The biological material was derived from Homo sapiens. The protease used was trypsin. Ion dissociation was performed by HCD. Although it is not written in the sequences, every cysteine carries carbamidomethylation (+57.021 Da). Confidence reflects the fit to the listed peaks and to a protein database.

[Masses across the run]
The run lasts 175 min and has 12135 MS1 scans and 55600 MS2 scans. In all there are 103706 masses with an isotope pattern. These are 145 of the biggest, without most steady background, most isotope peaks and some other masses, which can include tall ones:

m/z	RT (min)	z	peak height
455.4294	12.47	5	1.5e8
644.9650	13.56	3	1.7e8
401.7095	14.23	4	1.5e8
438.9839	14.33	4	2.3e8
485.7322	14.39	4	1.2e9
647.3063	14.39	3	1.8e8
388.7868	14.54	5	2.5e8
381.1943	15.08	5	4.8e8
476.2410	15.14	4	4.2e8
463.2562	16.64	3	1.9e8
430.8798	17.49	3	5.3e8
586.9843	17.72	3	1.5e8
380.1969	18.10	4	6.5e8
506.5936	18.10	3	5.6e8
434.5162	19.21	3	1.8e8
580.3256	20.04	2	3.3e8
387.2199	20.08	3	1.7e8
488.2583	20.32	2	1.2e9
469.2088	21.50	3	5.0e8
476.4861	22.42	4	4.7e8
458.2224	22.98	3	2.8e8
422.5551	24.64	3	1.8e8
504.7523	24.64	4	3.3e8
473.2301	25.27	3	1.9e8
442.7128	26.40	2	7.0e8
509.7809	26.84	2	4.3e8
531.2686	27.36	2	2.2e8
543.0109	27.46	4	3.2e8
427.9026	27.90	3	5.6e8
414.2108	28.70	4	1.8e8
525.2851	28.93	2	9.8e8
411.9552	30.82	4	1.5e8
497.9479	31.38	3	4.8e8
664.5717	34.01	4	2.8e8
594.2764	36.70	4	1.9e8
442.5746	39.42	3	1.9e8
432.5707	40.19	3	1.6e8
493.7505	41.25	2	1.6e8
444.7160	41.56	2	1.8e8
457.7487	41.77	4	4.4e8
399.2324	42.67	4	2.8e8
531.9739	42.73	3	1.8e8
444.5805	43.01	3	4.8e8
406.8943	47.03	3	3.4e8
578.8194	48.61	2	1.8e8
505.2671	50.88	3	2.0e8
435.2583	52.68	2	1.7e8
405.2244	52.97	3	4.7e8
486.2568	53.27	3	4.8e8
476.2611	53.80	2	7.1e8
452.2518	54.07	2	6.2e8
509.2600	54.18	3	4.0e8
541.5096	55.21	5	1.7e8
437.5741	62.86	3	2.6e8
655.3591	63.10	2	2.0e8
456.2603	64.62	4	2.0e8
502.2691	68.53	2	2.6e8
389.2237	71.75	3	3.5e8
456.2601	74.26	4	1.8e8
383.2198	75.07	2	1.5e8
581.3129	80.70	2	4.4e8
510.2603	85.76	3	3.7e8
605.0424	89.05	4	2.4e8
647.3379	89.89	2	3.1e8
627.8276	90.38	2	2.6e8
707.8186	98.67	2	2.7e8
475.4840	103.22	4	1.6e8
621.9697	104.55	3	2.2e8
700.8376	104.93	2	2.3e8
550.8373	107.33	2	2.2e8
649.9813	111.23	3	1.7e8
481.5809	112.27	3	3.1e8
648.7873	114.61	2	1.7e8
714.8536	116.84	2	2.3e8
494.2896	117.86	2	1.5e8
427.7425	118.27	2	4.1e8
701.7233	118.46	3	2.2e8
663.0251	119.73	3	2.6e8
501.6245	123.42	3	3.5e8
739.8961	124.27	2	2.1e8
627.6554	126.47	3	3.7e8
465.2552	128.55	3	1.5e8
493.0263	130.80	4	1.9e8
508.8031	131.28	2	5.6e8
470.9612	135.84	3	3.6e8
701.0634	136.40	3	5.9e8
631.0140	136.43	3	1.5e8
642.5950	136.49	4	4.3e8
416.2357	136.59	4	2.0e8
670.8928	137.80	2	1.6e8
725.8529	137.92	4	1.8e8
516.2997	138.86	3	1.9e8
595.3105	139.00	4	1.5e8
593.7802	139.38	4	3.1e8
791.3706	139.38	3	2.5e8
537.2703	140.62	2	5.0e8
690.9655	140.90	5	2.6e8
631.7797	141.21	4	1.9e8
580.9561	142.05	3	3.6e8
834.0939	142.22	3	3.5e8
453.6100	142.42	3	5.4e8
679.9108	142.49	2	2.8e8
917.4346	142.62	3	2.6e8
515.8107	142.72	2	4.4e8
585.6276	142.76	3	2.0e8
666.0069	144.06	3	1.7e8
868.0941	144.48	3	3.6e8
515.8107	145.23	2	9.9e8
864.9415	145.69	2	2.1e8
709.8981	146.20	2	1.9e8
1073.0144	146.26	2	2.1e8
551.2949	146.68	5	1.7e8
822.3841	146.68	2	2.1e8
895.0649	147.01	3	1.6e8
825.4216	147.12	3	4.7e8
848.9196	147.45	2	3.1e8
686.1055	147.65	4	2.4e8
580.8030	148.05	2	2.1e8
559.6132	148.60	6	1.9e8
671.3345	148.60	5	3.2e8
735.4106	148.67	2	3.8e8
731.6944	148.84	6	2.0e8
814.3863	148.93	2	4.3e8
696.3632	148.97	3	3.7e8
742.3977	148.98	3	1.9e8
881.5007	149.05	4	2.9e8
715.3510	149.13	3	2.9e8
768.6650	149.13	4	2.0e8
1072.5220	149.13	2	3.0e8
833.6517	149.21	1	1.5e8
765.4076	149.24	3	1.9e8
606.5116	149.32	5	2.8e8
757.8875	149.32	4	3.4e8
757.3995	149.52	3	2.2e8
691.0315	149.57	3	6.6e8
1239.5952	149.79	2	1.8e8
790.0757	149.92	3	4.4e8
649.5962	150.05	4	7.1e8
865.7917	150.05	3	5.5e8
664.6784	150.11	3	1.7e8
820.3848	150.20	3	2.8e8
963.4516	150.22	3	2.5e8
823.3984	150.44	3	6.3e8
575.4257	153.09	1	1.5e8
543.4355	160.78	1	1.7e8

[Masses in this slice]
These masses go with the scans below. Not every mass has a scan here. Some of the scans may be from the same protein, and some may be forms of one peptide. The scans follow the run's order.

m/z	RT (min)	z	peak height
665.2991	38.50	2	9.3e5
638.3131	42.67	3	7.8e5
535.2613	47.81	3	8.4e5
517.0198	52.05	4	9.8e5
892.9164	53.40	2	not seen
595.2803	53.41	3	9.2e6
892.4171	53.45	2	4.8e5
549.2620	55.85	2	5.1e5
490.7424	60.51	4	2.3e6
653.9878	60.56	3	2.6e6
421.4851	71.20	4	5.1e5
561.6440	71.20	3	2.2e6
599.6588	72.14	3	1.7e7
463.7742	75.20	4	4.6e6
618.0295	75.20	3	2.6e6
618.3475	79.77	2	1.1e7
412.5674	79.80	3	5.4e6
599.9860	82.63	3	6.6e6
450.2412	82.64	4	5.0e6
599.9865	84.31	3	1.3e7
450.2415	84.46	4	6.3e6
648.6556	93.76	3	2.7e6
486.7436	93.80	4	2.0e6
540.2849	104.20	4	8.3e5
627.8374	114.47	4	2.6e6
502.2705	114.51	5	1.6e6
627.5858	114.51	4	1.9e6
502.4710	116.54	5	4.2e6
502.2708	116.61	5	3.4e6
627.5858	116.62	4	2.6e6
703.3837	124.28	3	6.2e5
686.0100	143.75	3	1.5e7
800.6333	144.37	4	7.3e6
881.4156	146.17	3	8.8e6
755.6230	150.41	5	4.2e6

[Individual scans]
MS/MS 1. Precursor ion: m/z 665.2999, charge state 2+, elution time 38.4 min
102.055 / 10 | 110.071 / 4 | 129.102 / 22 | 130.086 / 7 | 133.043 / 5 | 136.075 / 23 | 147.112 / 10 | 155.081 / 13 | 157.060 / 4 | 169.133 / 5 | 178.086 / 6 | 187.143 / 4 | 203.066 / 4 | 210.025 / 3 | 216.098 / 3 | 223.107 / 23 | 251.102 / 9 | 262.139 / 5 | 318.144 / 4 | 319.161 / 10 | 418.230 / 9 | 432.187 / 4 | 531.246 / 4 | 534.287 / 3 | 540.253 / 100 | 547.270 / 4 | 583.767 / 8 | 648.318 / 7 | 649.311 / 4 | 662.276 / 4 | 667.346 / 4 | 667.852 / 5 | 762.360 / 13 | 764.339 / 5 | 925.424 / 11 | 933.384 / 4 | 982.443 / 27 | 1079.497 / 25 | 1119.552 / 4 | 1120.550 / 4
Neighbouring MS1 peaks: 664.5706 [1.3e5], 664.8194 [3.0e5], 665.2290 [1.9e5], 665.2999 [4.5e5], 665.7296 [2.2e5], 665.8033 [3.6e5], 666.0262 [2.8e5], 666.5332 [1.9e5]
Peak assignments: immonium E 102.06, y1-H2O 129.10, y1-NH3 130.09, immonium Y 136.08, y1 147.11, PG internal 155.08, NT internal 216.10, a2 223.11, b2 251.10, y2 262.14, PGY internal 318.14, y3 319.16, y4 418.23, PGYN internal 432.19, y10-H2O²⁺ 531.25, y10²⁺ 540.25, y5 547.27, y11²⁺ 583.77, y6 648.32, PGYNTE internal 662.28, y7 762.36, y8 925.42, y9 982.44, y10 1079.50
Peptide: YSPGYNTEVGDK
Probability: 0.99

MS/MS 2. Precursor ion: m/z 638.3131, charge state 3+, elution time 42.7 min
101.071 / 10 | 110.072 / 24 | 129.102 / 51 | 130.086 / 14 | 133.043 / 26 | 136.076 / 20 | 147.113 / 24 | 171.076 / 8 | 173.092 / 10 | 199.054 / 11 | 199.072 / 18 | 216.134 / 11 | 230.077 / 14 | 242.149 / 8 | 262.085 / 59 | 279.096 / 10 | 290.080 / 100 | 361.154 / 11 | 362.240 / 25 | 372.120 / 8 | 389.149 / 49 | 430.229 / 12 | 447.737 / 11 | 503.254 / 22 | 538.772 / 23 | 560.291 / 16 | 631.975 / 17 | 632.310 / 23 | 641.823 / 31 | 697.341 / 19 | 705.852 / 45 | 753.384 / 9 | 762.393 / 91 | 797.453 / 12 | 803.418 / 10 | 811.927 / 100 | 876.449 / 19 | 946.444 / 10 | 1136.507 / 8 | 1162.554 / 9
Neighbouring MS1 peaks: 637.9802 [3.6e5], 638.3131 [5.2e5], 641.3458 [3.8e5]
Peak assignments: immonium Q 101.07, y1-H2O 129.10, y1-NH3 130.09, a1 133.04, immonium Y 136.08, y1 147.11, SK internal 216.13, LQ internal 242.15, a2 262.09, b2 290.08, a3 361.15, y3 362.24, b3 389.15, y10²⁺ 560.29, p-H2O³⁺ 631.98, p-H2O³⁺ 13C 632.31, y11²⁺ 641.82, y12-NH3²⁺ 697.34, y12²⁺ 705.85, y13-H2O²⁺ 753.38, y13²⁺ 762.39, y14-NH3²⁺ 803.42, y14²⁺ 811.93, y15²⁺ 876.45
Peptide: CEVLQYSAREAQDSKK via the M+1 peak
Probability: 0.99

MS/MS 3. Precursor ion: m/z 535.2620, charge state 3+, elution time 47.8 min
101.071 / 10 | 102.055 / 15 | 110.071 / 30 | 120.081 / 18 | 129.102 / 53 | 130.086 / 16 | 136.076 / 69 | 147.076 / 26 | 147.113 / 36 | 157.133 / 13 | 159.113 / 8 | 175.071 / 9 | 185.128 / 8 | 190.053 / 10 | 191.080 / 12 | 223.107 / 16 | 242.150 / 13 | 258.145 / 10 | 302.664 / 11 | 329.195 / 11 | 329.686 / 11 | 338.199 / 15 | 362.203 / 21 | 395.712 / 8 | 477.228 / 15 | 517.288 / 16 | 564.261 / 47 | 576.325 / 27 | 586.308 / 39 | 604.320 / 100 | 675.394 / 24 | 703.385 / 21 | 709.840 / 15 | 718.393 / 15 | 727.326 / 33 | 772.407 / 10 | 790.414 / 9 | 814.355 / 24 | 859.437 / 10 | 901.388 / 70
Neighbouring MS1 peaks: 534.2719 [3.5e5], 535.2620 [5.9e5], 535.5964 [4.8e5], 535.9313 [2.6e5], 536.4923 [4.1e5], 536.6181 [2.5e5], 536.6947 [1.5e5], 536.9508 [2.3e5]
Peak assignments: immonium Q 101.07, b2-NH3²⁺ 120.08, y1-H2O 129.10, y1-NH3 130.09, immonium Y 136.08, SS-CO internal 147.08, y1 147.11, SS internal 175.07, y2-NH3 258.15, b5²⁺ 302.66, y3 362.20, b7²⁺ 395.71, y4 477.23, b4 517.29, y5 564.26, a5 576.33, b5-H2O 586.31, b5 604.32, a6 675.39, b6 703.39, y6 727.33, b7-H2O 772.41, b7 790.41, y7 814.36, b8-H2O 859.44, y8 901.39
Peptide: VRFNSVSSYSDSQK
Probability: 0.99

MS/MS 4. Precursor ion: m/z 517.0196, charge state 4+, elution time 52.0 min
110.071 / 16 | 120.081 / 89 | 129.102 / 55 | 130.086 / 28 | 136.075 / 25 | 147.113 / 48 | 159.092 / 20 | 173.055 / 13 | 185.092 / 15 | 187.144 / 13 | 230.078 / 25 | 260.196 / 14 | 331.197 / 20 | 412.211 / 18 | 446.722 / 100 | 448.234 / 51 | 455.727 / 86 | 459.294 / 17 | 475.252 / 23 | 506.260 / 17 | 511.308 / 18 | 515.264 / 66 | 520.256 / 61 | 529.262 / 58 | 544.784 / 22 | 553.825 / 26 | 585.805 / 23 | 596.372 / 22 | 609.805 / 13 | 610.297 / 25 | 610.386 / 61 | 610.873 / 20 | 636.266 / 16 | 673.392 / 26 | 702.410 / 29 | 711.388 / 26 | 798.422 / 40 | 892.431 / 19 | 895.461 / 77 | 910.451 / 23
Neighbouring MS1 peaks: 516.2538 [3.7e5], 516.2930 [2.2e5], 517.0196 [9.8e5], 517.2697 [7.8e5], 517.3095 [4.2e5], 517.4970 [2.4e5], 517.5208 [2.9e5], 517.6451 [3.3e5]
Peak assignments: immonium H 110.07, immonium F 120.08, y1-H2O 129.10, y1-NH3 130.09, y1 147.11, PS internal 185.09, y2 260.20, b8²⁺ 412.21, b9-H2O²⁺ 446.72, y8²⁺ 448.23, b9²⁺ 455.73, b10-H2O²⁺ 520.26, b10²⁺ 529.26, b11²⁺ 585.81, b9-H2O 892.43, y8 895.46, b9 910.45
Peptide: VQRHASSGSFLPSANEHLK
Probability: 0.90

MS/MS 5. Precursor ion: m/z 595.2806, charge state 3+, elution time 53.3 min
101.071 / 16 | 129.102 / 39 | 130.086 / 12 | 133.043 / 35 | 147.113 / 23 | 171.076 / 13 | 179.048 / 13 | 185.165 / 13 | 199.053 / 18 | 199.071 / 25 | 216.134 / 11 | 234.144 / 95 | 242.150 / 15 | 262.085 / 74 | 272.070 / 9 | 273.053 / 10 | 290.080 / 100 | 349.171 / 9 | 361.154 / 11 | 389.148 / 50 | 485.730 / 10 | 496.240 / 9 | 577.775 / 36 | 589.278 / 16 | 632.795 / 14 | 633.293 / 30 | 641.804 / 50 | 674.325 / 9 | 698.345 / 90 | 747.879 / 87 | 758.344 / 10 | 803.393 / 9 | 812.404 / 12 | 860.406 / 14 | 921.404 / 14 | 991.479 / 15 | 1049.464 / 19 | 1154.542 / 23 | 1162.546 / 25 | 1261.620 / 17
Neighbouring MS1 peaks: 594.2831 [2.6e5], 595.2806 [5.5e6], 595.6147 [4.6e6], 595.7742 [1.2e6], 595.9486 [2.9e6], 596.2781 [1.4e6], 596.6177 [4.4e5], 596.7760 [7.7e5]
Peak assignments: immonium Q 101.07, y1-H2O 129.10, y1-NH3 130.09, a1 133.04, y1 147.11, y2-H2O 216.13, y2 234.14, LQ internal 242.15, a2 262.09, b2-H2O 272.07, b2 290.08, y3 349.17, a3 361.15, b3 389.15, y9²⁺ 496.24, y10²⁺ 577.78, p-H2O³⁺ 589.28, y11-H2O²⁺ 632.80, y11-NH3²⁺ 633.29, y11²⁺ 641.80, y12²⁺ 698.35, y13²⁺ 747.88, y14-H2O²⁺ 803.39, y14²⁺ 812.40, y9 991.48, y10 1154.54
Peptide: CEVLQYSAREAQDSK
Probability: 0.99

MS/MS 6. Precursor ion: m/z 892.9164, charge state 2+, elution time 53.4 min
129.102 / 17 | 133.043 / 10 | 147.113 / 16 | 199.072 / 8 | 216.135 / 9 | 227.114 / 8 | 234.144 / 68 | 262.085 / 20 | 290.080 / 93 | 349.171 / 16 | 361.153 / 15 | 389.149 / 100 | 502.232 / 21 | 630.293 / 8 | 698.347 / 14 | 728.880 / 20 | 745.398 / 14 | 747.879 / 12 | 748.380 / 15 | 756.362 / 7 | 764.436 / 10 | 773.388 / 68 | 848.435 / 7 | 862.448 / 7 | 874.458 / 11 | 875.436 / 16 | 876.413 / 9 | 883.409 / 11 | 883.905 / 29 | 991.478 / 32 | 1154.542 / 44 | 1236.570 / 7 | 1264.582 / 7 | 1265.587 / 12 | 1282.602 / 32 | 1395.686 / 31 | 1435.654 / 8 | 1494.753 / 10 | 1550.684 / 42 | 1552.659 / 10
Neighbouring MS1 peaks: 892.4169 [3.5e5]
Peak assignments: y1-H2O 129.10, a1 133.04, y1 147.11, y2-H2O 216.14, y2 234.14, a2 262.09, b2 290.08, y3 349.17, a3 361.15, b3 389.15, b4 502.23, b5 630.29, y12²⁺ 698.35, y13²⁺ 747.88, y13²⁺ 13C 748.38, p-H2O²⁺ 883.41, p-NH3²⁺ 883.91, y9 991.48, y10 1154.54, b10 1236.57, y11-H2O 1264.58, y11-H2O 13C 1265.59, y11 1282.60, y12 1395.69, b12 1435.65, y13 1494.75, b13 1550.68
Peptide: CEVLQYSAREAQDSK via the M+1 peak
Probability: 0.99

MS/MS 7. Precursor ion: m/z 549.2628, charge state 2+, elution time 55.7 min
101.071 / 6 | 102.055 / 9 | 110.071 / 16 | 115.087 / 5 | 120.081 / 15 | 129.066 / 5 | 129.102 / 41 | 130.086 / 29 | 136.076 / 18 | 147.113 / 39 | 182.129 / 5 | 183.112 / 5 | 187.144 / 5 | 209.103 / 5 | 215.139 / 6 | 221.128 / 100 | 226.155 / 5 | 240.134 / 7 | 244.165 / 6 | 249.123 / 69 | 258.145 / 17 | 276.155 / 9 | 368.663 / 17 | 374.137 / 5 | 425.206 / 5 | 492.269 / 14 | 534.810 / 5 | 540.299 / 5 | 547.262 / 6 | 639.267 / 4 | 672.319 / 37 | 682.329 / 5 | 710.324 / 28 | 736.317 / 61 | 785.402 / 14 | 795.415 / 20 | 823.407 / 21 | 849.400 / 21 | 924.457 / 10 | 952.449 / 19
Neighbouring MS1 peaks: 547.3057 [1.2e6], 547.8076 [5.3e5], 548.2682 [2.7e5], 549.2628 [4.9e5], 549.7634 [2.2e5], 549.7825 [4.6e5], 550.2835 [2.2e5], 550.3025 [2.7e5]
Peak assignments: immonium E 102.06, immonium F 120.08, y1-H2O 129.10, y1-NH3 130.09, y1 147.11, a2 221.13, b2 249.12, y2-H2O 258.15, y2 276.16, y6²⁺ 368.66, PEM[+15.9949] internal 374.14, y7²⁺ 425.21, y5 639.27, y6-CH4SO 672.32, y6 736.32, y7-CH4SO 785.40, y7 849.40
Peptide: TFLPEM[+15.9949]SEK
Probability: 0.99

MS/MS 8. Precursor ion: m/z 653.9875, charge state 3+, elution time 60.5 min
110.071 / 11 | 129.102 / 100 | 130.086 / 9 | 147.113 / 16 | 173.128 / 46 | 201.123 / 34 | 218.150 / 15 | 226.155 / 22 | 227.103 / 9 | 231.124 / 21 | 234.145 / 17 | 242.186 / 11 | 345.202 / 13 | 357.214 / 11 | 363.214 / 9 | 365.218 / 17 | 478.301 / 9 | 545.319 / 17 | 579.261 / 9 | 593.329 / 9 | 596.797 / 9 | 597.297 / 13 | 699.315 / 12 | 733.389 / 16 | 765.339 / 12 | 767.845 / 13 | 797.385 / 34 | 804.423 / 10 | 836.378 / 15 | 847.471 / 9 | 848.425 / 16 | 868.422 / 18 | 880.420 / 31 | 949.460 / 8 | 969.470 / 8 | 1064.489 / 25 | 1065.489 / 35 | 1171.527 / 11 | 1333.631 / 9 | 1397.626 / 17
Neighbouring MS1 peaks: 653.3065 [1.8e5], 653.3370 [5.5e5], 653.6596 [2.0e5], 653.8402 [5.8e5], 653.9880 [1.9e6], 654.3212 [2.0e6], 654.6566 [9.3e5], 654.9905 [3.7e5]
Peak assignments: immonium H 110.07, y1-H2O 129.10, y1-NH3 130.09, y1 147.11, a2 173.13, b2 201.12, y2 218.15, PK internal 226.16, PE internal 227.10, PKH internal 363.21, y3 365.22, y4 478.30, b5-H2O 545.32, y5 593.33, y13²⁺ 699.32, y7-CH4SO 733.39, y14²⁺ 767.85, y7 797.39, y8-CH4SO 804.42, y16-CH4SO²⁺ 848.43, y8 868.42, y16²⁺ 880.42, y9 969.47, y11 1171.53, y13-CH4SO 1333.63, y13 1397.63
Peptide: LSPKHPESN[+0.9840]TAGM[+15.9949]DIFAK
Probability: 0.95

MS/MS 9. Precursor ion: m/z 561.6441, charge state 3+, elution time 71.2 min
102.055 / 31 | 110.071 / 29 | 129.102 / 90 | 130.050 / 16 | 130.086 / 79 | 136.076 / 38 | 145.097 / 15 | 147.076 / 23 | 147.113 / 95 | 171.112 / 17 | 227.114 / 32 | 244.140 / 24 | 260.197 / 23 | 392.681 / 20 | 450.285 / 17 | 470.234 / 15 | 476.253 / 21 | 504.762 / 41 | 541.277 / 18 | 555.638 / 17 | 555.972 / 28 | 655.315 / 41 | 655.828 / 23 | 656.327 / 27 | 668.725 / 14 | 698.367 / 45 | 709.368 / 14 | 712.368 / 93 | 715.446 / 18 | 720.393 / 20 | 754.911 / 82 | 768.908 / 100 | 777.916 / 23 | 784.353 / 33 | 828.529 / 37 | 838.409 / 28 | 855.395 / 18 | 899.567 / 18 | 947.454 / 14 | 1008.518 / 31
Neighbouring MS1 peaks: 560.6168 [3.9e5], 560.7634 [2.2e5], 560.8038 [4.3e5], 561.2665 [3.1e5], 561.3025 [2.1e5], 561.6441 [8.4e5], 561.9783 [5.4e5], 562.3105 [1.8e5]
Peak assignments: immonium E 102.06, y1-H2O 129.10, y1-NH3 130.09, y1 147.11, GL internal 171.11, b2-NH3 227.11, b2 244.14, y2 260.20, b7²⁺ 392.68, y8²⁺ 450.29, b4 470.23, b5 541.28, p-H2O³⁺ 555.64, p-NH3³⁺ 555.97, b6 655.32, b12²⁺ 655.83, b12²⁺ 13C 656.33, b13²⁺ 712.37, y6 715.45, y13²⁺ 720.39, b14²⁺ 768.91, b7 784.35, y7 828.53, b8 855.40, y8 899.57
Peptide: SRPEANEALERGLLK
Probability: 0.99

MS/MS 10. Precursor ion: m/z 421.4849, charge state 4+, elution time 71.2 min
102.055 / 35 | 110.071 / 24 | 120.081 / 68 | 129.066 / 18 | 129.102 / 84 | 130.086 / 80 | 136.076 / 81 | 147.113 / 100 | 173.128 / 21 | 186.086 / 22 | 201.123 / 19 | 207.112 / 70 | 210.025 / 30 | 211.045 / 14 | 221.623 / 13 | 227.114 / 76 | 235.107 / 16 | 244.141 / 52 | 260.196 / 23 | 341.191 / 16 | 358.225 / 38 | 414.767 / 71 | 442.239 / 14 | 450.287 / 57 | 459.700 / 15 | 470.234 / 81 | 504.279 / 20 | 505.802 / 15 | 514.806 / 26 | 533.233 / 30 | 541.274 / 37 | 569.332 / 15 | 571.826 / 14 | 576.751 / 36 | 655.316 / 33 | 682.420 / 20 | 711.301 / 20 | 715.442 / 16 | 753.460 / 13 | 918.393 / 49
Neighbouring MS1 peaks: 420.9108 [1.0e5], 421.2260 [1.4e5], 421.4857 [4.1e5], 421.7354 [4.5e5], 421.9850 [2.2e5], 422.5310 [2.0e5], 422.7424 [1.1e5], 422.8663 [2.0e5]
Same neutral mass as scan 9, in a different charge state and at about the same time. Recurring here: that scan's b2, b4, b5, b6, y1, y2, y6 and y8²⁺.
Peak assignments: immonium E 102.06, y1-H2O 129.10, y1-NH3 130.09, y1 147.11, AN internal 186.09, b2-NH3 227.11, b2 244.14, y2 260.20, b3 341.19, y6²⁺ 358.23, y7²⁺ 414.77, a4 442.24, y8²⁺ 450.29, b4 470.23, y9-H2O²⁺ 505.80, y9²⁺ 514.81, b5 541.27, y10²⁺ 571.83, b6 655.32, y6 715.44
Peptide: SRPEANEALERGLLK
Probability: 0.99

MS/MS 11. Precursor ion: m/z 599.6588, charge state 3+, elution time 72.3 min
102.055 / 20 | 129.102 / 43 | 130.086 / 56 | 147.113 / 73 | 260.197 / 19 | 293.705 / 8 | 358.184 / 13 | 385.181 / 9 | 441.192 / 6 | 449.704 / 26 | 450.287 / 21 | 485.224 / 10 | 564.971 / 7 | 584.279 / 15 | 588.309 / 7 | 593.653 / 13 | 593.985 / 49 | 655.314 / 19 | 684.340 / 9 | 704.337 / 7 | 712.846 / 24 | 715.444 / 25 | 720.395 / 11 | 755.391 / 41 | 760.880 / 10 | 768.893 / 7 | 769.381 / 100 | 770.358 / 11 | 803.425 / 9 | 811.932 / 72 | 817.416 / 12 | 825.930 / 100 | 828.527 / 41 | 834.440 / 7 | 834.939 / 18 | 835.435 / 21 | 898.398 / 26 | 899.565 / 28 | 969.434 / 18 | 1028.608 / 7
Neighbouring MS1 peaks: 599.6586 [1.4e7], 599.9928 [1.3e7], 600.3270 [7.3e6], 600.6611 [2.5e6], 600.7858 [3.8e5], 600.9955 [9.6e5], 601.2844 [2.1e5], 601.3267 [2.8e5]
Compared with scan 10, the neutral mass is about 114.04 Da heavier. Shared peaks include scan 10's y1, y2, y6 and y8²⁺. Shifted by that mass: that scan's b2 to 358.18 (b3 here), b4 to 584.28 (b5 here), b5 to 655.31 (b6 here).
Peak assignments: immonium E 102.06, y1-H2O 129.10, y1-NH3 130.09, y1 147.11, y2 260.20, y5²⁺ 293.71, b3 358.18, b7²⁺ 385.18, b8-NH3²⁺ 441.19, b8²⁺ 449.70, y8²⁺ 450.29, b9²⁺ 485.22, b5 584.28, p-H2O³⁺ 593.65, p-NH3³⁺ 593.99, b6 655.31, b12²⁺ 684.34, b13-NH3²⁺ 704.34, b13²⁺ 712.85, y6 715.44, y13²⁺ 720.40, b14-NH3²⁺ 760.88, b14²⁺ 769.38, b15-NH3²⁺ 817.42, b15²⁺ 825.93, y7 828.53, b8 898.40, y8 899.57, b9 969.43, y9 1028.61
Peptide: NSRPEANEALERGLLK
Probability: 0.99

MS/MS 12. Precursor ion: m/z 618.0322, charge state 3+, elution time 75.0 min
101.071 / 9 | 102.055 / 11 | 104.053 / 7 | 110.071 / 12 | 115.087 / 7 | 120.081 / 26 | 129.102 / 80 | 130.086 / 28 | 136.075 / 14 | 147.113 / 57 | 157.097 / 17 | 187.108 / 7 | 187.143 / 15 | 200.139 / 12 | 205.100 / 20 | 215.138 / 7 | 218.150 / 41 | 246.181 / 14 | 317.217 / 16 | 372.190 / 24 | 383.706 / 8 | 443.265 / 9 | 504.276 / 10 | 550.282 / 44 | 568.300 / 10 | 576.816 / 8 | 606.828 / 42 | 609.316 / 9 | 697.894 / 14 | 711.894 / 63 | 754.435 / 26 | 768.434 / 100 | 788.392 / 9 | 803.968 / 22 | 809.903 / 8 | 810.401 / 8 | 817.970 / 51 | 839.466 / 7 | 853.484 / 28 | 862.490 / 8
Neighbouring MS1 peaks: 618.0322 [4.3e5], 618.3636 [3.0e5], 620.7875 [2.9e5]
Peak assignments: immonium Q 101.07, b2-NH3²⁺ 120.08, y1-H2O 129.10, y1-NH3 130.09, y1 147.11, y2-H2O 200.14, y2 218.15, y3 317.22, b10²⁺ 550.28, b11²⁺ 606.83, b13²⁺ 711.89, b14²⁺ 768.43, b15²⁺ 817.97, b16²⁺ 853.48
Peptide: VRTASGQRQDLPILVAK
Probability: 0.90

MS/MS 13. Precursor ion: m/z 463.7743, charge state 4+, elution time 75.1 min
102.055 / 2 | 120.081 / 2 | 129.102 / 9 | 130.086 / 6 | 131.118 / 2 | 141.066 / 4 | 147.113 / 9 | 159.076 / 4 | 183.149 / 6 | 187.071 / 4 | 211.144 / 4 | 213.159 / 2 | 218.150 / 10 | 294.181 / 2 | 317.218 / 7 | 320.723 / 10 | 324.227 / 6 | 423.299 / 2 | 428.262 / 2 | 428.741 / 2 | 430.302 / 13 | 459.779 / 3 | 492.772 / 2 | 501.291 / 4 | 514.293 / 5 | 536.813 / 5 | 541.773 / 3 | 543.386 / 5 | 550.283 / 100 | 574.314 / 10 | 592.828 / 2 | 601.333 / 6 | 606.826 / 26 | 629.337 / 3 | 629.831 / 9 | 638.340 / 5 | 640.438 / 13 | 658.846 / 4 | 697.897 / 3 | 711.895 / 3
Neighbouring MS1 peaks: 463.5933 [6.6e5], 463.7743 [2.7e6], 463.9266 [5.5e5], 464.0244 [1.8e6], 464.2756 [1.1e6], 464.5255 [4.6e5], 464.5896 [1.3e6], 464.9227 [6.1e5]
The same neutral mass as scan 12, at another charge and at about the same time. Shared peaks include that scan's b10²⁺, b11²⁺, b13²⁺, y1, y2 and y3.
Peak assignments: b2-NH3²⁺ 120.08, y1-H2O 129.10, y1-NH3 130.09, AS-H2O internal 141.07, y1 147.11, AS internal 159.08, LP-CO internal 183.15, LP internal 211.14, LV internal 213.16, y2 218.15, y3 317.22, y6²⁺ 320.72, LPI internal 324.23, PILV internal 423.30, b4 428.26, b8²⁺ 428.74, y4 430.30, b9²⁺ 492.77, b10-NH3²⁺ 541.77, y5 543.39, b10²⁺ 550.28, b11²⁺ 606.83, y6 640.44, b13²⁺ 711.90
Peptide: VRTASGQRQDLPILVAK
Probability: 0.99

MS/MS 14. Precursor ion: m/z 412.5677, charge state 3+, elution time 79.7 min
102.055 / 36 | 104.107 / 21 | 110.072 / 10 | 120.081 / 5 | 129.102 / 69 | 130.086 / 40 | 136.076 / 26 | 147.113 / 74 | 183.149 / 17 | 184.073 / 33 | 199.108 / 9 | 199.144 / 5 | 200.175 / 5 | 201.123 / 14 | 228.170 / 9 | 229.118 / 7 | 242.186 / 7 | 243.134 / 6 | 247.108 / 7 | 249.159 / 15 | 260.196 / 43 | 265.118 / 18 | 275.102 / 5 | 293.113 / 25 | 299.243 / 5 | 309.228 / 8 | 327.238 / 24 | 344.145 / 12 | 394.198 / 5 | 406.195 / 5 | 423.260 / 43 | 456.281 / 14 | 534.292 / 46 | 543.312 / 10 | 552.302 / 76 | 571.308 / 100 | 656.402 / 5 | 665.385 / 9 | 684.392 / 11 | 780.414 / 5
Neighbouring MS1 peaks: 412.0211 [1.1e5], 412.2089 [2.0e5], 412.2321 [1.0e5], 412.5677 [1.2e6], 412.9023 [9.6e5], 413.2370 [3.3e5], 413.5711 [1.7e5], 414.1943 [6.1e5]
Peak assignments: immonium E 102.06, y1-H2O 129.10, y1-NH3 130.09, immonium Y 136.08, y1 147.11, VV internal 199.14, a2 200.18, VE-CO internal 201.12, b2 228.17, VE internal 229.12, y2-H2O 242.19, IE internal 243.13, y2 260.20, EY-CO internal 265.12, EY-H2O internal 275.10, EY internal 293.11, a3 299.24, b3-H2O 309.23, b3 327.24, VED internal 344.15, IEY internal 406.20, y3 423.26, b4 456.28, y4-H2O 534.29, a5 543.31, y4 552.30, b5 571.31, y5 665.39, b6 684.39, y6 780.41
Peptide: KVVEDIEYLK
Probability: 0.99

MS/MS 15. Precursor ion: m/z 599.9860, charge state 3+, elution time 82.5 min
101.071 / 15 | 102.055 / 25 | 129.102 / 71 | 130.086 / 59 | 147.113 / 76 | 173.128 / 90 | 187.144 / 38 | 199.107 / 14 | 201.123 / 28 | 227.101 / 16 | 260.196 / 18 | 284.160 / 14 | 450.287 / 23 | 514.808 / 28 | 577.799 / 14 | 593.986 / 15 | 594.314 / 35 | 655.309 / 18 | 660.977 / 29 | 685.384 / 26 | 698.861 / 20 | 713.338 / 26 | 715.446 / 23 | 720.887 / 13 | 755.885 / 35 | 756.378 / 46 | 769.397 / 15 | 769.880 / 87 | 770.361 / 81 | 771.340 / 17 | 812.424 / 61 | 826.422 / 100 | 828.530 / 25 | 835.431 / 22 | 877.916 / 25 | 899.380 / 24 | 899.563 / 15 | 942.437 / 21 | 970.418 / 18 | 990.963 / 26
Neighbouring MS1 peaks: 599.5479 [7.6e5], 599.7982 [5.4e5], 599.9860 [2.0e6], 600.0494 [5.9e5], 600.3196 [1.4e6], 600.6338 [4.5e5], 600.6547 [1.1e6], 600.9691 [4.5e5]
Against scan 11, the neutral mass is about 0.98 Da heavier. The peaks in common include that scan's b6, y1, y2, y6, y7, y8 and y8²⁺. Shifted by that mass, divided by the ion's charge: scan 11's b8 to 899.38, b9 to 970.42, b13²⁺ to 713.34, b14²⁺ to 769.88, b15²⁺ to 826.42.
Peak assignments: immonium E 102.06, y1-H2O 129.10, y1-NH3 130.09, y1 147.11, y3²⁺ 187.14, PE-CO internal 199.11, PE internal 227.10, y2 260.20, y8²⁺ 450.29, y9²⁺ 514.81, p-H2O³⁺ 593.99, p-NH3³⁺ 594.31, b6 655.31, b13²⁺ 713.34, y6 715.45, y13²⁺ 720.89, b14²⁺ 769.88, b15²⁺ 826.42, y7 828.53, b8 899.38, y8 899.56, b9 970.42
Peptide: NSRPEAN[+0.9840]EALERGLLK
Probability: 0.98

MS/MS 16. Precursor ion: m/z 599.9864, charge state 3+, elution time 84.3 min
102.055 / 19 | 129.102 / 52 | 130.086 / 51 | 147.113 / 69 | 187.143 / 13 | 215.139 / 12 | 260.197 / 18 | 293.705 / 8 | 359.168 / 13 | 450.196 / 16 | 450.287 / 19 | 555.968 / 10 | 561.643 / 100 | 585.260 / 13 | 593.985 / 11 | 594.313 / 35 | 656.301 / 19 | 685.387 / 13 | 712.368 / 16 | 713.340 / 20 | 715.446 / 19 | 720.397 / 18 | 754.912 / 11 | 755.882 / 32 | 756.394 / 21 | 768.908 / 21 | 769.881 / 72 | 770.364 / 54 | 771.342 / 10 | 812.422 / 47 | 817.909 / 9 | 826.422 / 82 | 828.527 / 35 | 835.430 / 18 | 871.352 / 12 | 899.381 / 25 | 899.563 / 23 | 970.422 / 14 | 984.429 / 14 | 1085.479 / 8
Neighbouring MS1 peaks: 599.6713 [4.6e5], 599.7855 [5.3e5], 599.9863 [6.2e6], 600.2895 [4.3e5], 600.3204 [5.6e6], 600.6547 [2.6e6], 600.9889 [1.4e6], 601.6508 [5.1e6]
The same precursor as scan 15, but 2 min later. A modification may sit on another residue here, which would move the fragments between the two sites. The peaks in common include that scan's b15²⁺, y1, y2, y3²⁺, y6, y7, y8 and y8²⁺.
Peak assignments: immonium E 102.06, y1-H2O 129.10, y1-NH3 130.09, y1 147.11, y3²⁺ 187.14, y2 260.20, y5²⁺ 293.71, b3 359.17, b8²⁺ 450.20, y8²⁺ 450.29, y15³⁺ 561.64, b5 585.26, p-H2O³⁺ 593.99, p-NH3³⁺ 594.31, b6 656.30, b13²⁺ 713.34, y6 715.45, y13²⁺ 720.40, b14²⁺ 769.88, b15-NH3²⁺ 817.91, b15²⁺ 826.42, y7 828.53, b8 899.38, y8 899.56, b9 970.42
Peptide: N[+0.9840]SRPEANEALERGLLK
Probability: 0.95

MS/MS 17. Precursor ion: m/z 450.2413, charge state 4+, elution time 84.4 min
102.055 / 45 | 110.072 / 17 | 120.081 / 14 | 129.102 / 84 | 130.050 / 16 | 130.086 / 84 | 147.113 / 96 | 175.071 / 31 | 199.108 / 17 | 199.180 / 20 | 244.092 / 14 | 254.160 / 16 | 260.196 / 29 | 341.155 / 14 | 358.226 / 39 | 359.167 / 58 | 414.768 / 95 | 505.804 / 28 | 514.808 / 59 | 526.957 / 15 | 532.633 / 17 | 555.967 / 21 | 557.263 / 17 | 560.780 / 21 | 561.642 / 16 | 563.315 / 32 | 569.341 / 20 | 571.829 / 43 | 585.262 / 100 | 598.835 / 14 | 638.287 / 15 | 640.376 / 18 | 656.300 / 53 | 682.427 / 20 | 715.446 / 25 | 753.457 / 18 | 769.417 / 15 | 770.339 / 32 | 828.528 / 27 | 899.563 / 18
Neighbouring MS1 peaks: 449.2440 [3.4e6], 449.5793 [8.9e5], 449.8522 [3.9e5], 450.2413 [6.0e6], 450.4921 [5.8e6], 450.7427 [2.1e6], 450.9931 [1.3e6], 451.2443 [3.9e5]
Same neutral mass as scan 15, in a different charge state, but 2 min later. A modification may sit on another residue here, which would move the fragments between the two sites. Shared peaks include scan 15's y1, y2, y6, y7, y8 and y9²⁺.
Peak assignments: immonium E 102.06, y1-H2O 129.10, y1-NH3 130.09, y1 147.11, a2 175.07, NE internal 244.09, RP internal 254.16, y2 260.20, b3-H2O 341.16, y6²⁺ 358.23, b3 359.17, y7²⁺ 414.77, y9-H2O²⁺ 505.80, y9²⁺ 514.81, y14³⁺ 532.63, a5 557.26, y15³⁺ 561.64, y10-NH3²⁺ 563.32, y10²⁺ 571.83, b5 585.26, y11-NH3²⁺ 598.84, b6-H2O 638.29, b6 656.30, y6 715.45, b7 770.34, y7 828.53, y8 899.56
Peptide: N[+0.9840]SRPEANEALERGLLK
Probability: 0.95

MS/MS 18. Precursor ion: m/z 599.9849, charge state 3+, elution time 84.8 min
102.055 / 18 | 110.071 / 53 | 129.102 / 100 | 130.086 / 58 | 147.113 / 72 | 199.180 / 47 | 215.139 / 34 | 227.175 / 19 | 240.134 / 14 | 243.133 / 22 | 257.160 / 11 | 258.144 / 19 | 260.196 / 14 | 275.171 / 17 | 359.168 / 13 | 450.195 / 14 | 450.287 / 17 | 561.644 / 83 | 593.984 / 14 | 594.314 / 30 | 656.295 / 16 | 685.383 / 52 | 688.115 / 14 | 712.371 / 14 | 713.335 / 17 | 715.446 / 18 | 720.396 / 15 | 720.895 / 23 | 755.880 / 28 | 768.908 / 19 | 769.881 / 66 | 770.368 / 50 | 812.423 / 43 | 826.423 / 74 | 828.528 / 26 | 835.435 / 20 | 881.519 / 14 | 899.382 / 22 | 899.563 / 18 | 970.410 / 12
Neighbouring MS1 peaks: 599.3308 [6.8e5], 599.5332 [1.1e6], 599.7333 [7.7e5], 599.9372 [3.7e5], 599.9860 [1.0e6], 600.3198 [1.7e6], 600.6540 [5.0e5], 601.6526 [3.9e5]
Same neutral mass as scan 17, in a different charge state and at about the same time. The peaks in common include that scan's b3, b6, y1, y2, y6, y7, y8 and y15³⁺.
Peak assignments: immonium E 102.06, y1-H2O 129.10, y1-NH3 130.09, y1 147.11, LL-CO internal 199.18, LE-CO internal 215.14, LL internal 227.18, LE internal 243.13, y2 260.20, b3 359.17, b8²⁺ 450.20, y8²⁺ 450.29, y15³⁺ 561.64, p-H2O³⁺ 593.98, p-NH3³⁺ 594.31, b6 656.30, b13²⁺ 713.34, y6 715.45, y13²⁺ 720.40, y13²⁺ 13C 720.90, b14²⁺ 769.88, b15²⁺ 826.42, y7 828.53, b8 899.38, y8 899.56
Peptide: N[+0.9840]SRPEANEALERGLLK
Probability: 0.90

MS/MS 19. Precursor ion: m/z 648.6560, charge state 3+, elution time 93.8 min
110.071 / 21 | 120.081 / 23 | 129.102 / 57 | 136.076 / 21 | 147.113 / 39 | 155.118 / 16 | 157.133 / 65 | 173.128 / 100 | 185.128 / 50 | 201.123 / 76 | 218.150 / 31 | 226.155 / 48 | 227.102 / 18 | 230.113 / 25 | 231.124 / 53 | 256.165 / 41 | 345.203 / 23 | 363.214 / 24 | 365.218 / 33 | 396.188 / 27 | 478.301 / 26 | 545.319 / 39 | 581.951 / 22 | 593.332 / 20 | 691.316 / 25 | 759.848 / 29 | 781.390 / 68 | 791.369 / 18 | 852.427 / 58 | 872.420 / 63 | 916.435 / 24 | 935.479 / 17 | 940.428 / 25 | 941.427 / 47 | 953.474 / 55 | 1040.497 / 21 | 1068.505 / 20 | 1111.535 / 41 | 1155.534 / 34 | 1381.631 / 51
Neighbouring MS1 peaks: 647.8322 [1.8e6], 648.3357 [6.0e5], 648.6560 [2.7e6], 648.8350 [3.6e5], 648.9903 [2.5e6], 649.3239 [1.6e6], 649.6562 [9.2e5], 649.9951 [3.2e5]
Relative to scan 8, this peptide measures about 15.99 Da lighter. Shared peaks include that scan's b2, y1, y2, y3, y4 and y5. Moved by the same mass: that scan's y7 to 781.39, y8 to 852.43, y9 to 953.47, y11 to 1155.53, y13 to 1381.63.
Peak assignments: immonium H 110.07, immonium F 120.08, y1-H2O 129.10, y1 147.11, a2 173.13, b2 201.12, y2 218.15, PK internal 226.16, PE internal 227.10, TAG internal 230.11, PKH internal 363.21, y3 365.22, y4 478.30, b5-H2O 545.32, y16³⁺ 581.95, y5 593.33, y13²⁺ 691.32, y14²⁺ 759.85, y7 781.39, y8 852.43, y16²⁺ 872.42, y9 953.47, y10 1068.51, y11 1155.53, y13 1381.63
Peptide: LSPKHPESN[+0.9840]TAGMDIFAK
Probability: 0.99

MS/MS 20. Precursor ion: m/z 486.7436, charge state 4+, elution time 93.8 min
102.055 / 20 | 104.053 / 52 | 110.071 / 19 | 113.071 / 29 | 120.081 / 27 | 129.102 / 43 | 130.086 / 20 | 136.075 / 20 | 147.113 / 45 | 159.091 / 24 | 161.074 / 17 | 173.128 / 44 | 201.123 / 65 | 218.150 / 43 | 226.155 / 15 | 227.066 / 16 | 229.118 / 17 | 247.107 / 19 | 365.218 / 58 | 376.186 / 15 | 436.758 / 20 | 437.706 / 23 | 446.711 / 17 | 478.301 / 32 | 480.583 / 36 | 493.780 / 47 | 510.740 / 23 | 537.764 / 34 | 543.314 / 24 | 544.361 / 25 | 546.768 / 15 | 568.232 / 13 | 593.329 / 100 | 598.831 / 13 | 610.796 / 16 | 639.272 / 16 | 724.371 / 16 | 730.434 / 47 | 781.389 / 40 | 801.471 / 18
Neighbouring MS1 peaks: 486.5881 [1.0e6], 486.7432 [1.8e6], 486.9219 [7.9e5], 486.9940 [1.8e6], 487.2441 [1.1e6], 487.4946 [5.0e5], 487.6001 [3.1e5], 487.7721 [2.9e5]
Same neutral mass as scan 19, in a different charge state and at about the same time. Shared peaks include that scan's b2, y1, y2, y3, y4, y5 and y7.
Peak assignments: immonium E 102.06, immonium M 104.05, immonium H 110.07, immonium F 120.08, y1-H2O 129.10, y1-NH3 130.09, y1 147.11, a2 173.13, b2 201.12, y2 218.15, PK internal 226.16, DI internal 229.12, y3 365.22, DIF internal 376.19, y4 478.30, b10-H2O²⁺ 537.76, b10²⁺ 546.77, y5 593.33, b12²⁺ 610.80, y6 724.37, y7 781.39
Peptide: LSPKHPESN[+0.9840]TAGMDIFAK
Probability: 0.85

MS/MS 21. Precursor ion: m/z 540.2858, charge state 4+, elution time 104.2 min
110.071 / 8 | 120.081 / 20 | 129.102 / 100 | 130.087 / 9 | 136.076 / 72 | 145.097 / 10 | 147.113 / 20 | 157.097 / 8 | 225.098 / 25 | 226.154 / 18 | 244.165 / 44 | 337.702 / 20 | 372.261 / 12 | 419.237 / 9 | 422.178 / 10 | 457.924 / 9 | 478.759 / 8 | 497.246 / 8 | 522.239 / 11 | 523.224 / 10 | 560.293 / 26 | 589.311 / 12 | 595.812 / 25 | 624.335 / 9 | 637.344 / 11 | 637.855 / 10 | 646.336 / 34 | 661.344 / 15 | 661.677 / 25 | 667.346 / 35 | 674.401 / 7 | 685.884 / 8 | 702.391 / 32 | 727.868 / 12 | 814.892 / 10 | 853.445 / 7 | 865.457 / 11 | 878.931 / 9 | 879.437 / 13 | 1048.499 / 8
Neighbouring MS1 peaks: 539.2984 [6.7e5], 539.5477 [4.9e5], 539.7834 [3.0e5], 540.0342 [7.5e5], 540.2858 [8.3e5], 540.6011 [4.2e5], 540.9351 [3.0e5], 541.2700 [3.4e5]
Peak assignments: immonium F 120.08, a2 129.10, y1-NH3 130.09, immonium Y 136.08, y1 147.11, b2 157.10, y2-H2O 226.15, y2 244.17, y3 372.26, y8²⁺ 478.76, y9²⁺ 560.29, b5 589.31, y10²⁺ 595.81, y11²⁺ 646.34, y16³⁺ 667.35, a6 674.40, b6 702.39, y12²⁺ 727.87, b7 865.46
Peptide: GVFRELYTAYSREPDKPK via the M+2 peak
Probability: 0.99

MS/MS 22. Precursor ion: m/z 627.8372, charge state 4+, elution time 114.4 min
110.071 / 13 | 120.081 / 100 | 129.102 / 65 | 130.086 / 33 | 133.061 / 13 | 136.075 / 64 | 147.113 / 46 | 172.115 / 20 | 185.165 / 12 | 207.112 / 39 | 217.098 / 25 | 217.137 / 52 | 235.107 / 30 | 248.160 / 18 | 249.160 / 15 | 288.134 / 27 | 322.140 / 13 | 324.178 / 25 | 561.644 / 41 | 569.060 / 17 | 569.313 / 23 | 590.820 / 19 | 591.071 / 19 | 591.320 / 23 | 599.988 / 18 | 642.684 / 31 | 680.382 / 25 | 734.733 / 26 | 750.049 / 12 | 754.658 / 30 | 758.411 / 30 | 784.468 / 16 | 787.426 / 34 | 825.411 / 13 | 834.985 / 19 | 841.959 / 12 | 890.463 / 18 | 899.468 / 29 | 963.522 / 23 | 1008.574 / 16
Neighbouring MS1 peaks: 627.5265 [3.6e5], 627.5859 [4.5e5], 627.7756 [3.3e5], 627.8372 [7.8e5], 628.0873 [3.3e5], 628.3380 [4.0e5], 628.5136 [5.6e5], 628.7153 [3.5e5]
Peak assignments: immonium F 120.08, y1-H2O 129.10, y1-NH3 130.09, immonium Y 136.08, y1 147.11, a2 207.11, b2-H2O 217.10, b2 235.11, b3-H2O 288.13, SAY internal 322.14, y15³⁺ 561.64, y20⁴⁺ 569.06, y20⁴⁺ 13C 569.31, y21⁴⁺ 590.82, y21⁴⁺ 13C 591.07, y21⁴⁺ 13C2 591.32, y16³⁺ 599.99, y17³⁺ 642.68, y18³⁺ 680.38, y19³⁺ 734.73, b20³⁺ 750.05, y20³⁺ 758.41, y21³⁺ 787.43, b7 825.41, y15²⁺ 841.96, y16-H2O²⁺ 890.46, y16²⁺ 899.47, y17²⁺ 963.52
Peptide: FSAYIKN[+0.9840]SRPEANEALERGLLK via the M+1 peak
Probability: 0.75

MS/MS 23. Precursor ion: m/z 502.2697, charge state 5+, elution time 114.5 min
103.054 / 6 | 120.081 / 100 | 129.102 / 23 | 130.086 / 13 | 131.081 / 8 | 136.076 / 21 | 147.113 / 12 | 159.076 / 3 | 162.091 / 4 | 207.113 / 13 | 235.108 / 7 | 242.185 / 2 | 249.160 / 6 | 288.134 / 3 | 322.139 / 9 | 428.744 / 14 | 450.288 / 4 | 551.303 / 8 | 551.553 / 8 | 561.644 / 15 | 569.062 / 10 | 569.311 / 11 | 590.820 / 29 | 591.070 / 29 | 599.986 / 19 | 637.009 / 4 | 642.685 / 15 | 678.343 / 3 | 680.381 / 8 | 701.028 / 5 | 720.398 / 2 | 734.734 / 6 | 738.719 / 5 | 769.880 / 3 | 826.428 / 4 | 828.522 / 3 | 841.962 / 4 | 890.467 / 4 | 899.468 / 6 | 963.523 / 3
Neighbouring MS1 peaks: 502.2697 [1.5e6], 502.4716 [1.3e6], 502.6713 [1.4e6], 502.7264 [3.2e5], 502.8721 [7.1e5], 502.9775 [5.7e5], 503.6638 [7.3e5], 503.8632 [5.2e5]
Against scan 16, the neutral mass is about 709.37 Da heavier. Recurring here: scan 16's y1, y7, y8²⁺, y13²⁺ and y15³⁺.
Peak assignments: immonium F 120.08, y1-H2O 129.10, y1-NH3 130.09, SA-CO internal 131.08, immonium Y 136.08, y1 147.11, SA internal 159.08, a2 207.11, b2 235.11, y2-H2O 242.19, b3-H2O 288.13, SAY internal 322.14, y8²⁺ 450.29, y15³⁺ 561.64, y16³⁺ 599.99, y17³⁺ 642.69, y18³⁺ 680.38, y13²⁺ 720.40, y19³⁺ 734.73, y7 828.52, y15²⁺ 841.96, y16-H2O²⁺ 890.47, y16²⁺ 899.47, y17²⁺ 963.52
Peptide: FSAYIKN[+0.9840]SRPEANEALERGLLK
Probability: 0.85

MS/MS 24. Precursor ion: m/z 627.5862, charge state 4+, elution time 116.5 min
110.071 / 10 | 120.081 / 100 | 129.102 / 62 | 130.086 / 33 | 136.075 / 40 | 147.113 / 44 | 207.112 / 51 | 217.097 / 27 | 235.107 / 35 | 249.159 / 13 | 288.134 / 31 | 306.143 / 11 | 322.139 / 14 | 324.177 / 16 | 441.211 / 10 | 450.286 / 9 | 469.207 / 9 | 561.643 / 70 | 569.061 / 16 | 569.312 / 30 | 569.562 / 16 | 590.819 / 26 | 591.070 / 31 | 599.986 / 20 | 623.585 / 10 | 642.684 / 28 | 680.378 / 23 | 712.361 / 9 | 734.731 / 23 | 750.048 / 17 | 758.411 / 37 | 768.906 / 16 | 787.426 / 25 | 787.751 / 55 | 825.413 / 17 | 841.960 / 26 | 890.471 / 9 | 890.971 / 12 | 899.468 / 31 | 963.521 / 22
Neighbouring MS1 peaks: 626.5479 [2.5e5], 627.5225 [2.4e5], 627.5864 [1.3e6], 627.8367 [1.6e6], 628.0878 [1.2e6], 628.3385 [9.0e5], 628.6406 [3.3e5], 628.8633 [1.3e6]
The same neutral mass as scan 23, at another charge, but 2 min later. Recurring here: that scan's y15²⁺, y15³⁺, y16²⁺, y16³⁺, y17²⁺, y17³⁺, y18³⁺ and y19³⁺.
Peak assignments: immonium F 120.08, y1-H2O 129.10, y1-NH3 130.09, immonium Y 136.08, y1 147.11, a2 207.11, b2-H2O 217.10, b2 235.11, b3-H2O 288.13, b3 306.14, SAY internal 322.14, a4 441.21, y8²⁺ 450.29, b4 469.21, y15³⁺ 561.64, y20⁴⁺ 569.06, y20⁴⁺ 13C 569.31, y20⁴⁺ 13C2 569.56, y21⁴⁺ 590.82, y21⁴⁺ 13C 591.07, y16³⁺ 599.99, y17³⁺ 642.68, y18³⁺ 680.38, b19³⁺ 712.36, y19³⁺ 734.73, b20³⁺ 750.05, y20³⁺ 758.41, y21³⁺ 787.43, b21³⁺ 787.75, b7 825.41, y15²⁺ 841.96, y16-H2O²⁺ 890.47, y16-H2O²⁺ 13C 890.97, y16²⁺ 899.47, y17²⁺ 963.52
Peptide: FSAYIKN[+0.9840]SRPEANEALERGLLK
Probability: 0.95

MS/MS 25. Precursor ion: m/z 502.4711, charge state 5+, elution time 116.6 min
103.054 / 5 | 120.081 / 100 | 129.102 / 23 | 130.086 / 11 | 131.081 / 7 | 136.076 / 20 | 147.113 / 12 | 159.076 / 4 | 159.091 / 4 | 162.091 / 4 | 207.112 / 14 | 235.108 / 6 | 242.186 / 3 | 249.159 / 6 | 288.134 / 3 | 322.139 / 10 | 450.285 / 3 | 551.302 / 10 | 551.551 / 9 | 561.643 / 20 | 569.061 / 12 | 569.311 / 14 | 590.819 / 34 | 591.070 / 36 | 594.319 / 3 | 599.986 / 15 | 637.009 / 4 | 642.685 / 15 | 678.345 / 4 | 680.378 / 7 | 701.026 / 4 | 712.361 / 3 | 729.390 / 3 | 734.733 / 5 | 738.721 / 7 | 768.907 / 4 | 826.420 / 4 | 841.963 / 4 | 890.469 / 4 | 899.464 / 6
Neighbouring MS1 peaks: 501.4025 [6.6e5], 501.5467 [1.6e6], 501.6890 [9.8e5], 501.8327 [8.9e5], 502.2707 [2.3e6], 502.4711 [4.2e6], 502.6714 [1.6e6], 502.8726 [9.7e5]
Peak assignments: immonium F 120.08, y1-H2O 129.10, y1-NH3 130.09, SA-CO internal 131.08, immonium Y 136.08, y1 147.11, SA internal 159.08, a2 207.11, b2 235.11, y2-H2O 242.19, b3-H2O 288.13, SAY internal 322.14, y8²⁺ 450.29, y15³⁺ 561.64, y16³⁺ 599.99, y17³⁺ 642.69, y18³⁺ 680.38, b19³⁺ 712.36, y19³⁺ 734.73, y15²⁺ 841.96, y16-H2O²⁺ 890.47
Peptide: FSAYIKN[+0.9840]SRPEANEALERGLLK via the M+1 peak
Probability: 0.70
Alternative assignments: FSAYIKNSRPEAN[+0.9840]EALERGLLK via the M+1 peak - 0.05

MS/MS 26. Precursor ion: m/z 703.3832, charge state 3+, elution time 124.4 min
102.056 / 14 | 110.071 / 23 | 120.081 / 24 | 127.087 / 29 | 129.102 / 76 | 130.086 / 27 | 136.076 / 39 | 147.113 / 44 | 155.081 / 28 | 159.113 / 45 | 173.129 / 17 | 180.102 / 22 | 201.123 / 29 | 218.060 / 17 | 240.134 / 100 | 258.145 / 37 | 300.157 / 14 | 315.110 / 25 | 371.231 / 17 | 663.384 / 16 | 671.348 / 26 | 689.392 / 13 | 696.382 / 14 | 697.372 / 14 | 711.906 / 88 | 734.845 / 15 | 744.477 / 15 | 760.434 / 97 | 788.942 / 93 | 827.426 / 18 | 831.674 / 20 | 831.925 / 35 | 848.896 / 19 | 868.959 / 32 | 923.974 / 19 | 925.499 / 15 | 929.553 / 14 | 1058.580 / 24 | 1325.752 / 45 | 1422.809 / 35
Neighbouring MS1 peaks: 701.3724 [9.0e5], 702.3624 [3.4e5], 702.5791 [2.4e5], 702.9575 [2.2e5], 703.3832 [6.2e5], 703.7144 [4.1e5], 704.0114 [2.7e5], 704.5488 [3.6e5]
Peak assignments: immonium E 102.06, GP-CO internal 127.09, y1-H2O 129.10, y1-NH3 130.09, y1 147.11, GP internal 155.08, TV-CO internal 173.13, TV internal 201.12, CG internal 218.06, b3-H2O 240.13, b3 258.15, AVE internal 300.16, CGP internal 315.11, b4 371.23, y13²⁺ 663.38, p-NH3³⁺ 697.37, y14²⁺ 711.91, y7 744.48, y15²⁺ 760.43, y16²⁺ 788.94, y17²⁺ 868.96, y18²⁺ 925.50, y9 929.55, y13 1325.75, y14 1422.81
Peptide: GTVLCGPPPAVENASLIGARK via the M+1 peak
Probability: 0.99

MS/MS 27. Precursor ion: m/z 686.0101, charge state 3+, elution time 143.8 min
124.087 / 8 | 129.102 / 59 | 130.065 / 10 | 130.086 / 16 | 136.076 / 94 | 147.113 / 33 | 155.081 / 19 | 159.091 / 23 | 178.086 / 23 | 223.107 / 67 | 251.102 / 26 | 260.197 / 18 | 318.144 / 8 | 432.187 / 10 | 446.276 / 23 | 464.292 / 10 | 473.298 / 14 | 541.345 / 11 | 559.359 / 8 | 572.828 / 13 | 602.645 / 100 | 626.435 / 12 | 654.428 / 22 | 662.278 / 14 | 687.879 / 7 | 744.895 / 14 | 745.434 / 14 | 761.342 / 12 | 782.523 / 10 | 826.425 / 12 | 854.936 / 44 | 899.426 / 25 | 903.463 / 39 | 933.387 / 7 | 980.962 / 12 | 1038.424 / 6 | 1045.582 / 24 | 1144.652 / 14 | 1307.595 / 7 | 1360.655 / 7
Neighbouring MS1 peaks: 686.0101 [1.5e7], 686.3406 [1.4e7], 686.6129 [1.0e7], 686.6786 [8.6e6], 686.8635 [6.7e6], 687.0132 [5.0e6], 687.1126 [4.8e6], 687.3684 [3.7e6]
Compared with scan 1, this peptide measures about 726.42 Da heavier. The peaks in common include scan 1's b2 and y1. Shifted by that mass, divided by the ion's charge: scan 1's y3 to 1045.58 (y8 here), y4 to 1144.65 (y9 here), y10²⁺ to 903.46 (y15²⁺ here).
Peak assignments: y1-H2O 129.10, y1-NH3 130.09, immonium Y 136.08, y1 147.11, PG internal 155.08, immonium W 159.09, a2 223.11, b2 251.10, y2 260.20, PGY internal 318.14, PGYN internal 432.19, y3 446.28, y4 559.36, y9²⁺ 572.83, y15³⁺ 602.65, PGYNTE internal 662.28, y11²⁺ 687.88, y12²⁺ 744.90, y5 745.43, y13²⁺ 826.43, y14²⁺ 854.94, y15²⁺ 903.46, y8 1045.58, y9 1144.65
Peptide: YSPGYNTEVGDKWIWLK
Probability: 0.99

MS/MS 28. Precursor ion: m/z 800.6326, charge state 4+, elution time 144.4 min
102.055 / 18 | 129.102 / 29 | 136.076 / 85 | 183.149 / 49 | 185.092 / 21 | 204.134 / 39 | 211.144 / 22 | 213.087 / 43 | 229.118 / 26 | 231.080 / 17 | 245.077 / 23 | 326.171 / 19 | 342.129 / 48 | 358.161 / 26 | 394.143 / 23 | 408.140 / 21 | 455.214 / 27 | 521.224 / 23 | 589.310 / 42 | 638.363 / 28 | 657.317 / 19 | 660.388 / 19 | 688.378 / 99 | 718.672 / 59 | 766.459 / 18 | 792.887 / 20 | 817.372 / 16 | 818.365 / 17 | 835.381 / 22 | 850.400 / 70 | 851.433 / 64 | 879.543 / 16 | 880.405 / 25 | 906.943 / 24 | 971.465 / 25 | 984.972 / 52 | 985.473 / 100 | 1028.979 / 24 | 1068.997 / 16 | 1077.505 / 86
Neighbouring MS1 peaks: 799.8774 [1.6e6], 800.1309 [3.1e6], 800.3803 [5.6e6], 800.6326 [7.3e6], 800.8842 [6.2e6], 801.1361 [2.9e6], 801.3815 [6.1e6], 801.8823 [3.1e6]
Peak assignments: immonium E 102.06, y1-H2O 129.10, immonium Y 136.08, PL-CO internal 183.15, SP internal 185.09, PL internal 211.14, PD internal 213.09, b2 229.12, DE internal 245.08, LPD internal 326.17, PDE internal 342.13, b3 358.16, DEY internal 408.14, LPDE internal 455.21, b4 521.22, y5 638.36, y18³⁺ 718.67, y6 766.46, y13²⁺ 792.89, b7-H2O 817.37, b7 835.38, y14²⁺ 850.40, y7 879.54, y15²⁺ 906.94, y16²⁺ 971.47, y17²⁺ 1028.98, y18-NH3²⁺ 1069.00, y18²⁺ 1077.51
Peptide: LDEYLNSPLPDEIDENSMEDIKFSTRK via the M+1 peak
Probability: 0.98

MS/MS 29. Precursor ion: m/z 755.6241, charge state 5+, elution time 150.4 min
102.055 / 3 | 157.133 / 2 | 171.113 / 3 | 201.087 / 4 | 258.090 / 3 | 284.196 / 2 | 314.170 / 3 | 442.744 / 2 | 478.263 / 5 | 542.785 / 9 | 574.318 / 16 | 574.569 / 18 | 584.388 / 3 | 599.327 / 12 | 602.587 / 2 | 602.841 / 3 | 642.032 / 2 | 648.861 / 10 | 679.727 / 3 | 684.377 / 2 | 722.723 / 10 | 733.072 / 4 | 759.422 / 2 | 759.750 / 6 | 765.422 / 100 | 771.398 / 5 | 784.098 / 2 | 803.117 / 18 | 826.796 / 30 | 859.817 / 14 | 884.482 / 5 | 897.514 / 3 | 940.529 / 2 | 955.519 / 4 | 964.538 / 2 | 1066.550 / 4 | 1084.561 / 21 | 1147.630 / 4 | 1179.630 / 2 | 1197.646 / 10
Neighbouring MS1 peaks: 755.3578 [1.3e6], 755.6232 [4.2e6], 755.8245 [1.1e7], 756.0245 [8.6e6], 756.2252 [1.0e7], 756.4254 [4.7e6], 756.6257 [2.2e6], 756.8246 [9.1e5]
Peak assignments: immonium E 102.06, b2 171.11, AE internal 201.09, PC internal 258.09, LVA internal 284.20, LAE internal 314.17, y5 584.39, y17³⁺ 642.03, y18³⁺ 679.73, y19³⁺ 733.07, y20³⁺ 765.42, b9 771.40, y21³⁺ 803.12, y22³⁺ 826.80, y23³⁺ 859.82, b10 884.48, y24³⁺ 897.51, y25³⁺ 940.53, b11 955.52, b12-H2O 1066.55, b12 1084.56, y20²⁺ 1147.63, b13-H2O 1179.63, b13 1197.65
Peptide: LGSGSVQAALAELVALPCLFTLQPRPSAARDAPRIK
Probability: 0.90

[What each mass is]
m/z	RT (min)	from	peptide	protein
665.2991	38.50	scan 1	YSPGYNTEVGDK	NDUFA10
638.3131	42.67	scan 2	CEVLQYSAREAQDSKK via the M+1 peak	NDUFA10
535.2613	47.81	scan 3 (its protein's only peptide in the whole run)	VRFNSVSSYSDSQK	NOS1 (rests on one peptide)
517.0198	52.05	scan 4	VQRHASSGSFLPSANEHLK	GLRX3
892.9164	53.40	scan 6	CEVLQYSAREAQDSK via the M+1 peak	NDUFA10
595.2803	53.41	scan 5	CEVLQYSAREAQDSK	NDUFA10
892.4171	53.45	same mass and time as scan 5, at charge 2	CEVLQYSAREAQDSK	NDUFA10
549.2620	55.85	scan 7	TFLPEM[+15.9949]SEK	NDUFA10
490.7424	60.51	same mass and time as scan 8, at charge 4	LSPKHPESN[+0.9840]TAGM[+15.9949]DIFAK	CLIC4
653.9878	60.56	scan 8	LSPKHPESN[+0.9840]TAGM[+15.9949]DIFAK	CLIC4
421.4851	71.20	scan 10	SRPEANEALERGLLK	CLIC4
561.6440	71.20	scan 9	SRPEANEALERGLLK	CLIC4
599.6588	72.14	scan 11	NSRPEANEALERGLLK	CLIC4
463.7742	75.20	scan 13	VRTASGQRQDLPILVAK	NCAN
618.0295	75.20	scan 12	VRTASGQRQDLPILVAK	NCAN
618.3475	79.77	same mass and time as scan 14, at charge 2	KVVEDIEYLK	NDUFA10
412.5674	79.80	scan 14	KVVEDIEYLK	NDUFA10
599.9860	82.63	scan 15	NSRPEAN[+0.9840]EALERGLLK	CLIC4
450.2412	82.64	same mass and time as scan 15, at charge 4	NSRPEAN[+0.9840]EALERGLLK	CLIC4
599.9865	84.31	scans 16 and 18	N[+0.9840]SRPEANEALERGLLK	CLIC4
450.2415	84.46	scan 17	N[+0.9840]SRPEANEALERGLLK	CLIC4
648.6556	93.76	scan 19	LSPKHPESN[+0.9840]TAGMDIFAK	CLIC4
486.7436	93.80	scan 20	LSPKHPESN[+0.9840]TAGMDIFAK	CLIC4
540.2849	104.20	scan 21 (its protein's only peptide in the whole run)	GVFRELYTAYSREPDKPK via the M+2 peak	NOS1 (rests on one peptide)
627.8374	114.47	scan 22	FSAYIKN[+0.9840]SRPEANEALERGLLK via the M+1 peak (uncertain)	CLIC4, if the peptide is right
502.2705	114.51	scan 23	FSAYIKN[+0.9840]SRPEANEALERGLLK	CLIC4
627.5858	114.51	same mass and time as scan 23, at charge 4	FSAYIKN[+0.9840]SRPEANEALERGLLK	CLIC4
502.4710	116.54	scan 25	FSAYIKN[+0.9840]SRPEANEALERGLLK via the M+1 peak (uncertain)	CLIC4, if the peptide is right
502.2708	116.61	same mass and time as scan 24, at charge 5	FSAYIKN[+0.9840]SRPEANEALERGLLK	CLIC4
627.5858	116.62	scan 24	FSAYIKN[+0.9840]SRPEANEALERGLLK	CLIC4
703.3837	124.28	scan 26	GTVLCGPPPAVENASLIGARK via the M+1 peak	NCAN
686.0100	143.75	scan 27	YSPGYNTEVGDKWIWLK	NDUFA10
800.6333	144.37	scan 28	LDEYLNSPLPDEIDENSMEDIKFSTRK via the M+1 peak	CLIC4
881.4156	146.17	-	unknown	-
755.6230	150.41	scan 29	LGSGSVQAALAELVALPCLFTLQPRPSAARDAPRIK	NCAN

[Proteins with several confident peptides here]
- Scans 1, 2, 5, 6, 7, 14 and 27: 6 peptides of NADH dehydrogenase [ubiquinone] 1 alpha subcomplex subunit 10, mitochondrial (NDUFA10, O95299). These scans cover residues 244-277 and 339-355 of its 355 residues.
- Scans 3 and 21: 2 peptides of Nitric oxide synthase 1 (NOS1, P29475). These scans cover residues 848-861 and 1308-1325 of its 1434 residues.
- Scans 8, 9, 10, 11, 15, 16, 17, 18, 19, 20, 23, 24 and 28: 5 peptides of Chloride intracellular channel protein 4 (CLIC4, Q9Y696). These scans cover residues 107-146 and 151-177 of its 253 residues. Scans 22 and 25 may belong here too.
- Scans 12, 13, 26 and 29: 3 peptides of Neurocan core protein (NCAN, O14594). These scans cover residues 42-77, 81-97 and 1211-1231 of its 1321 residues.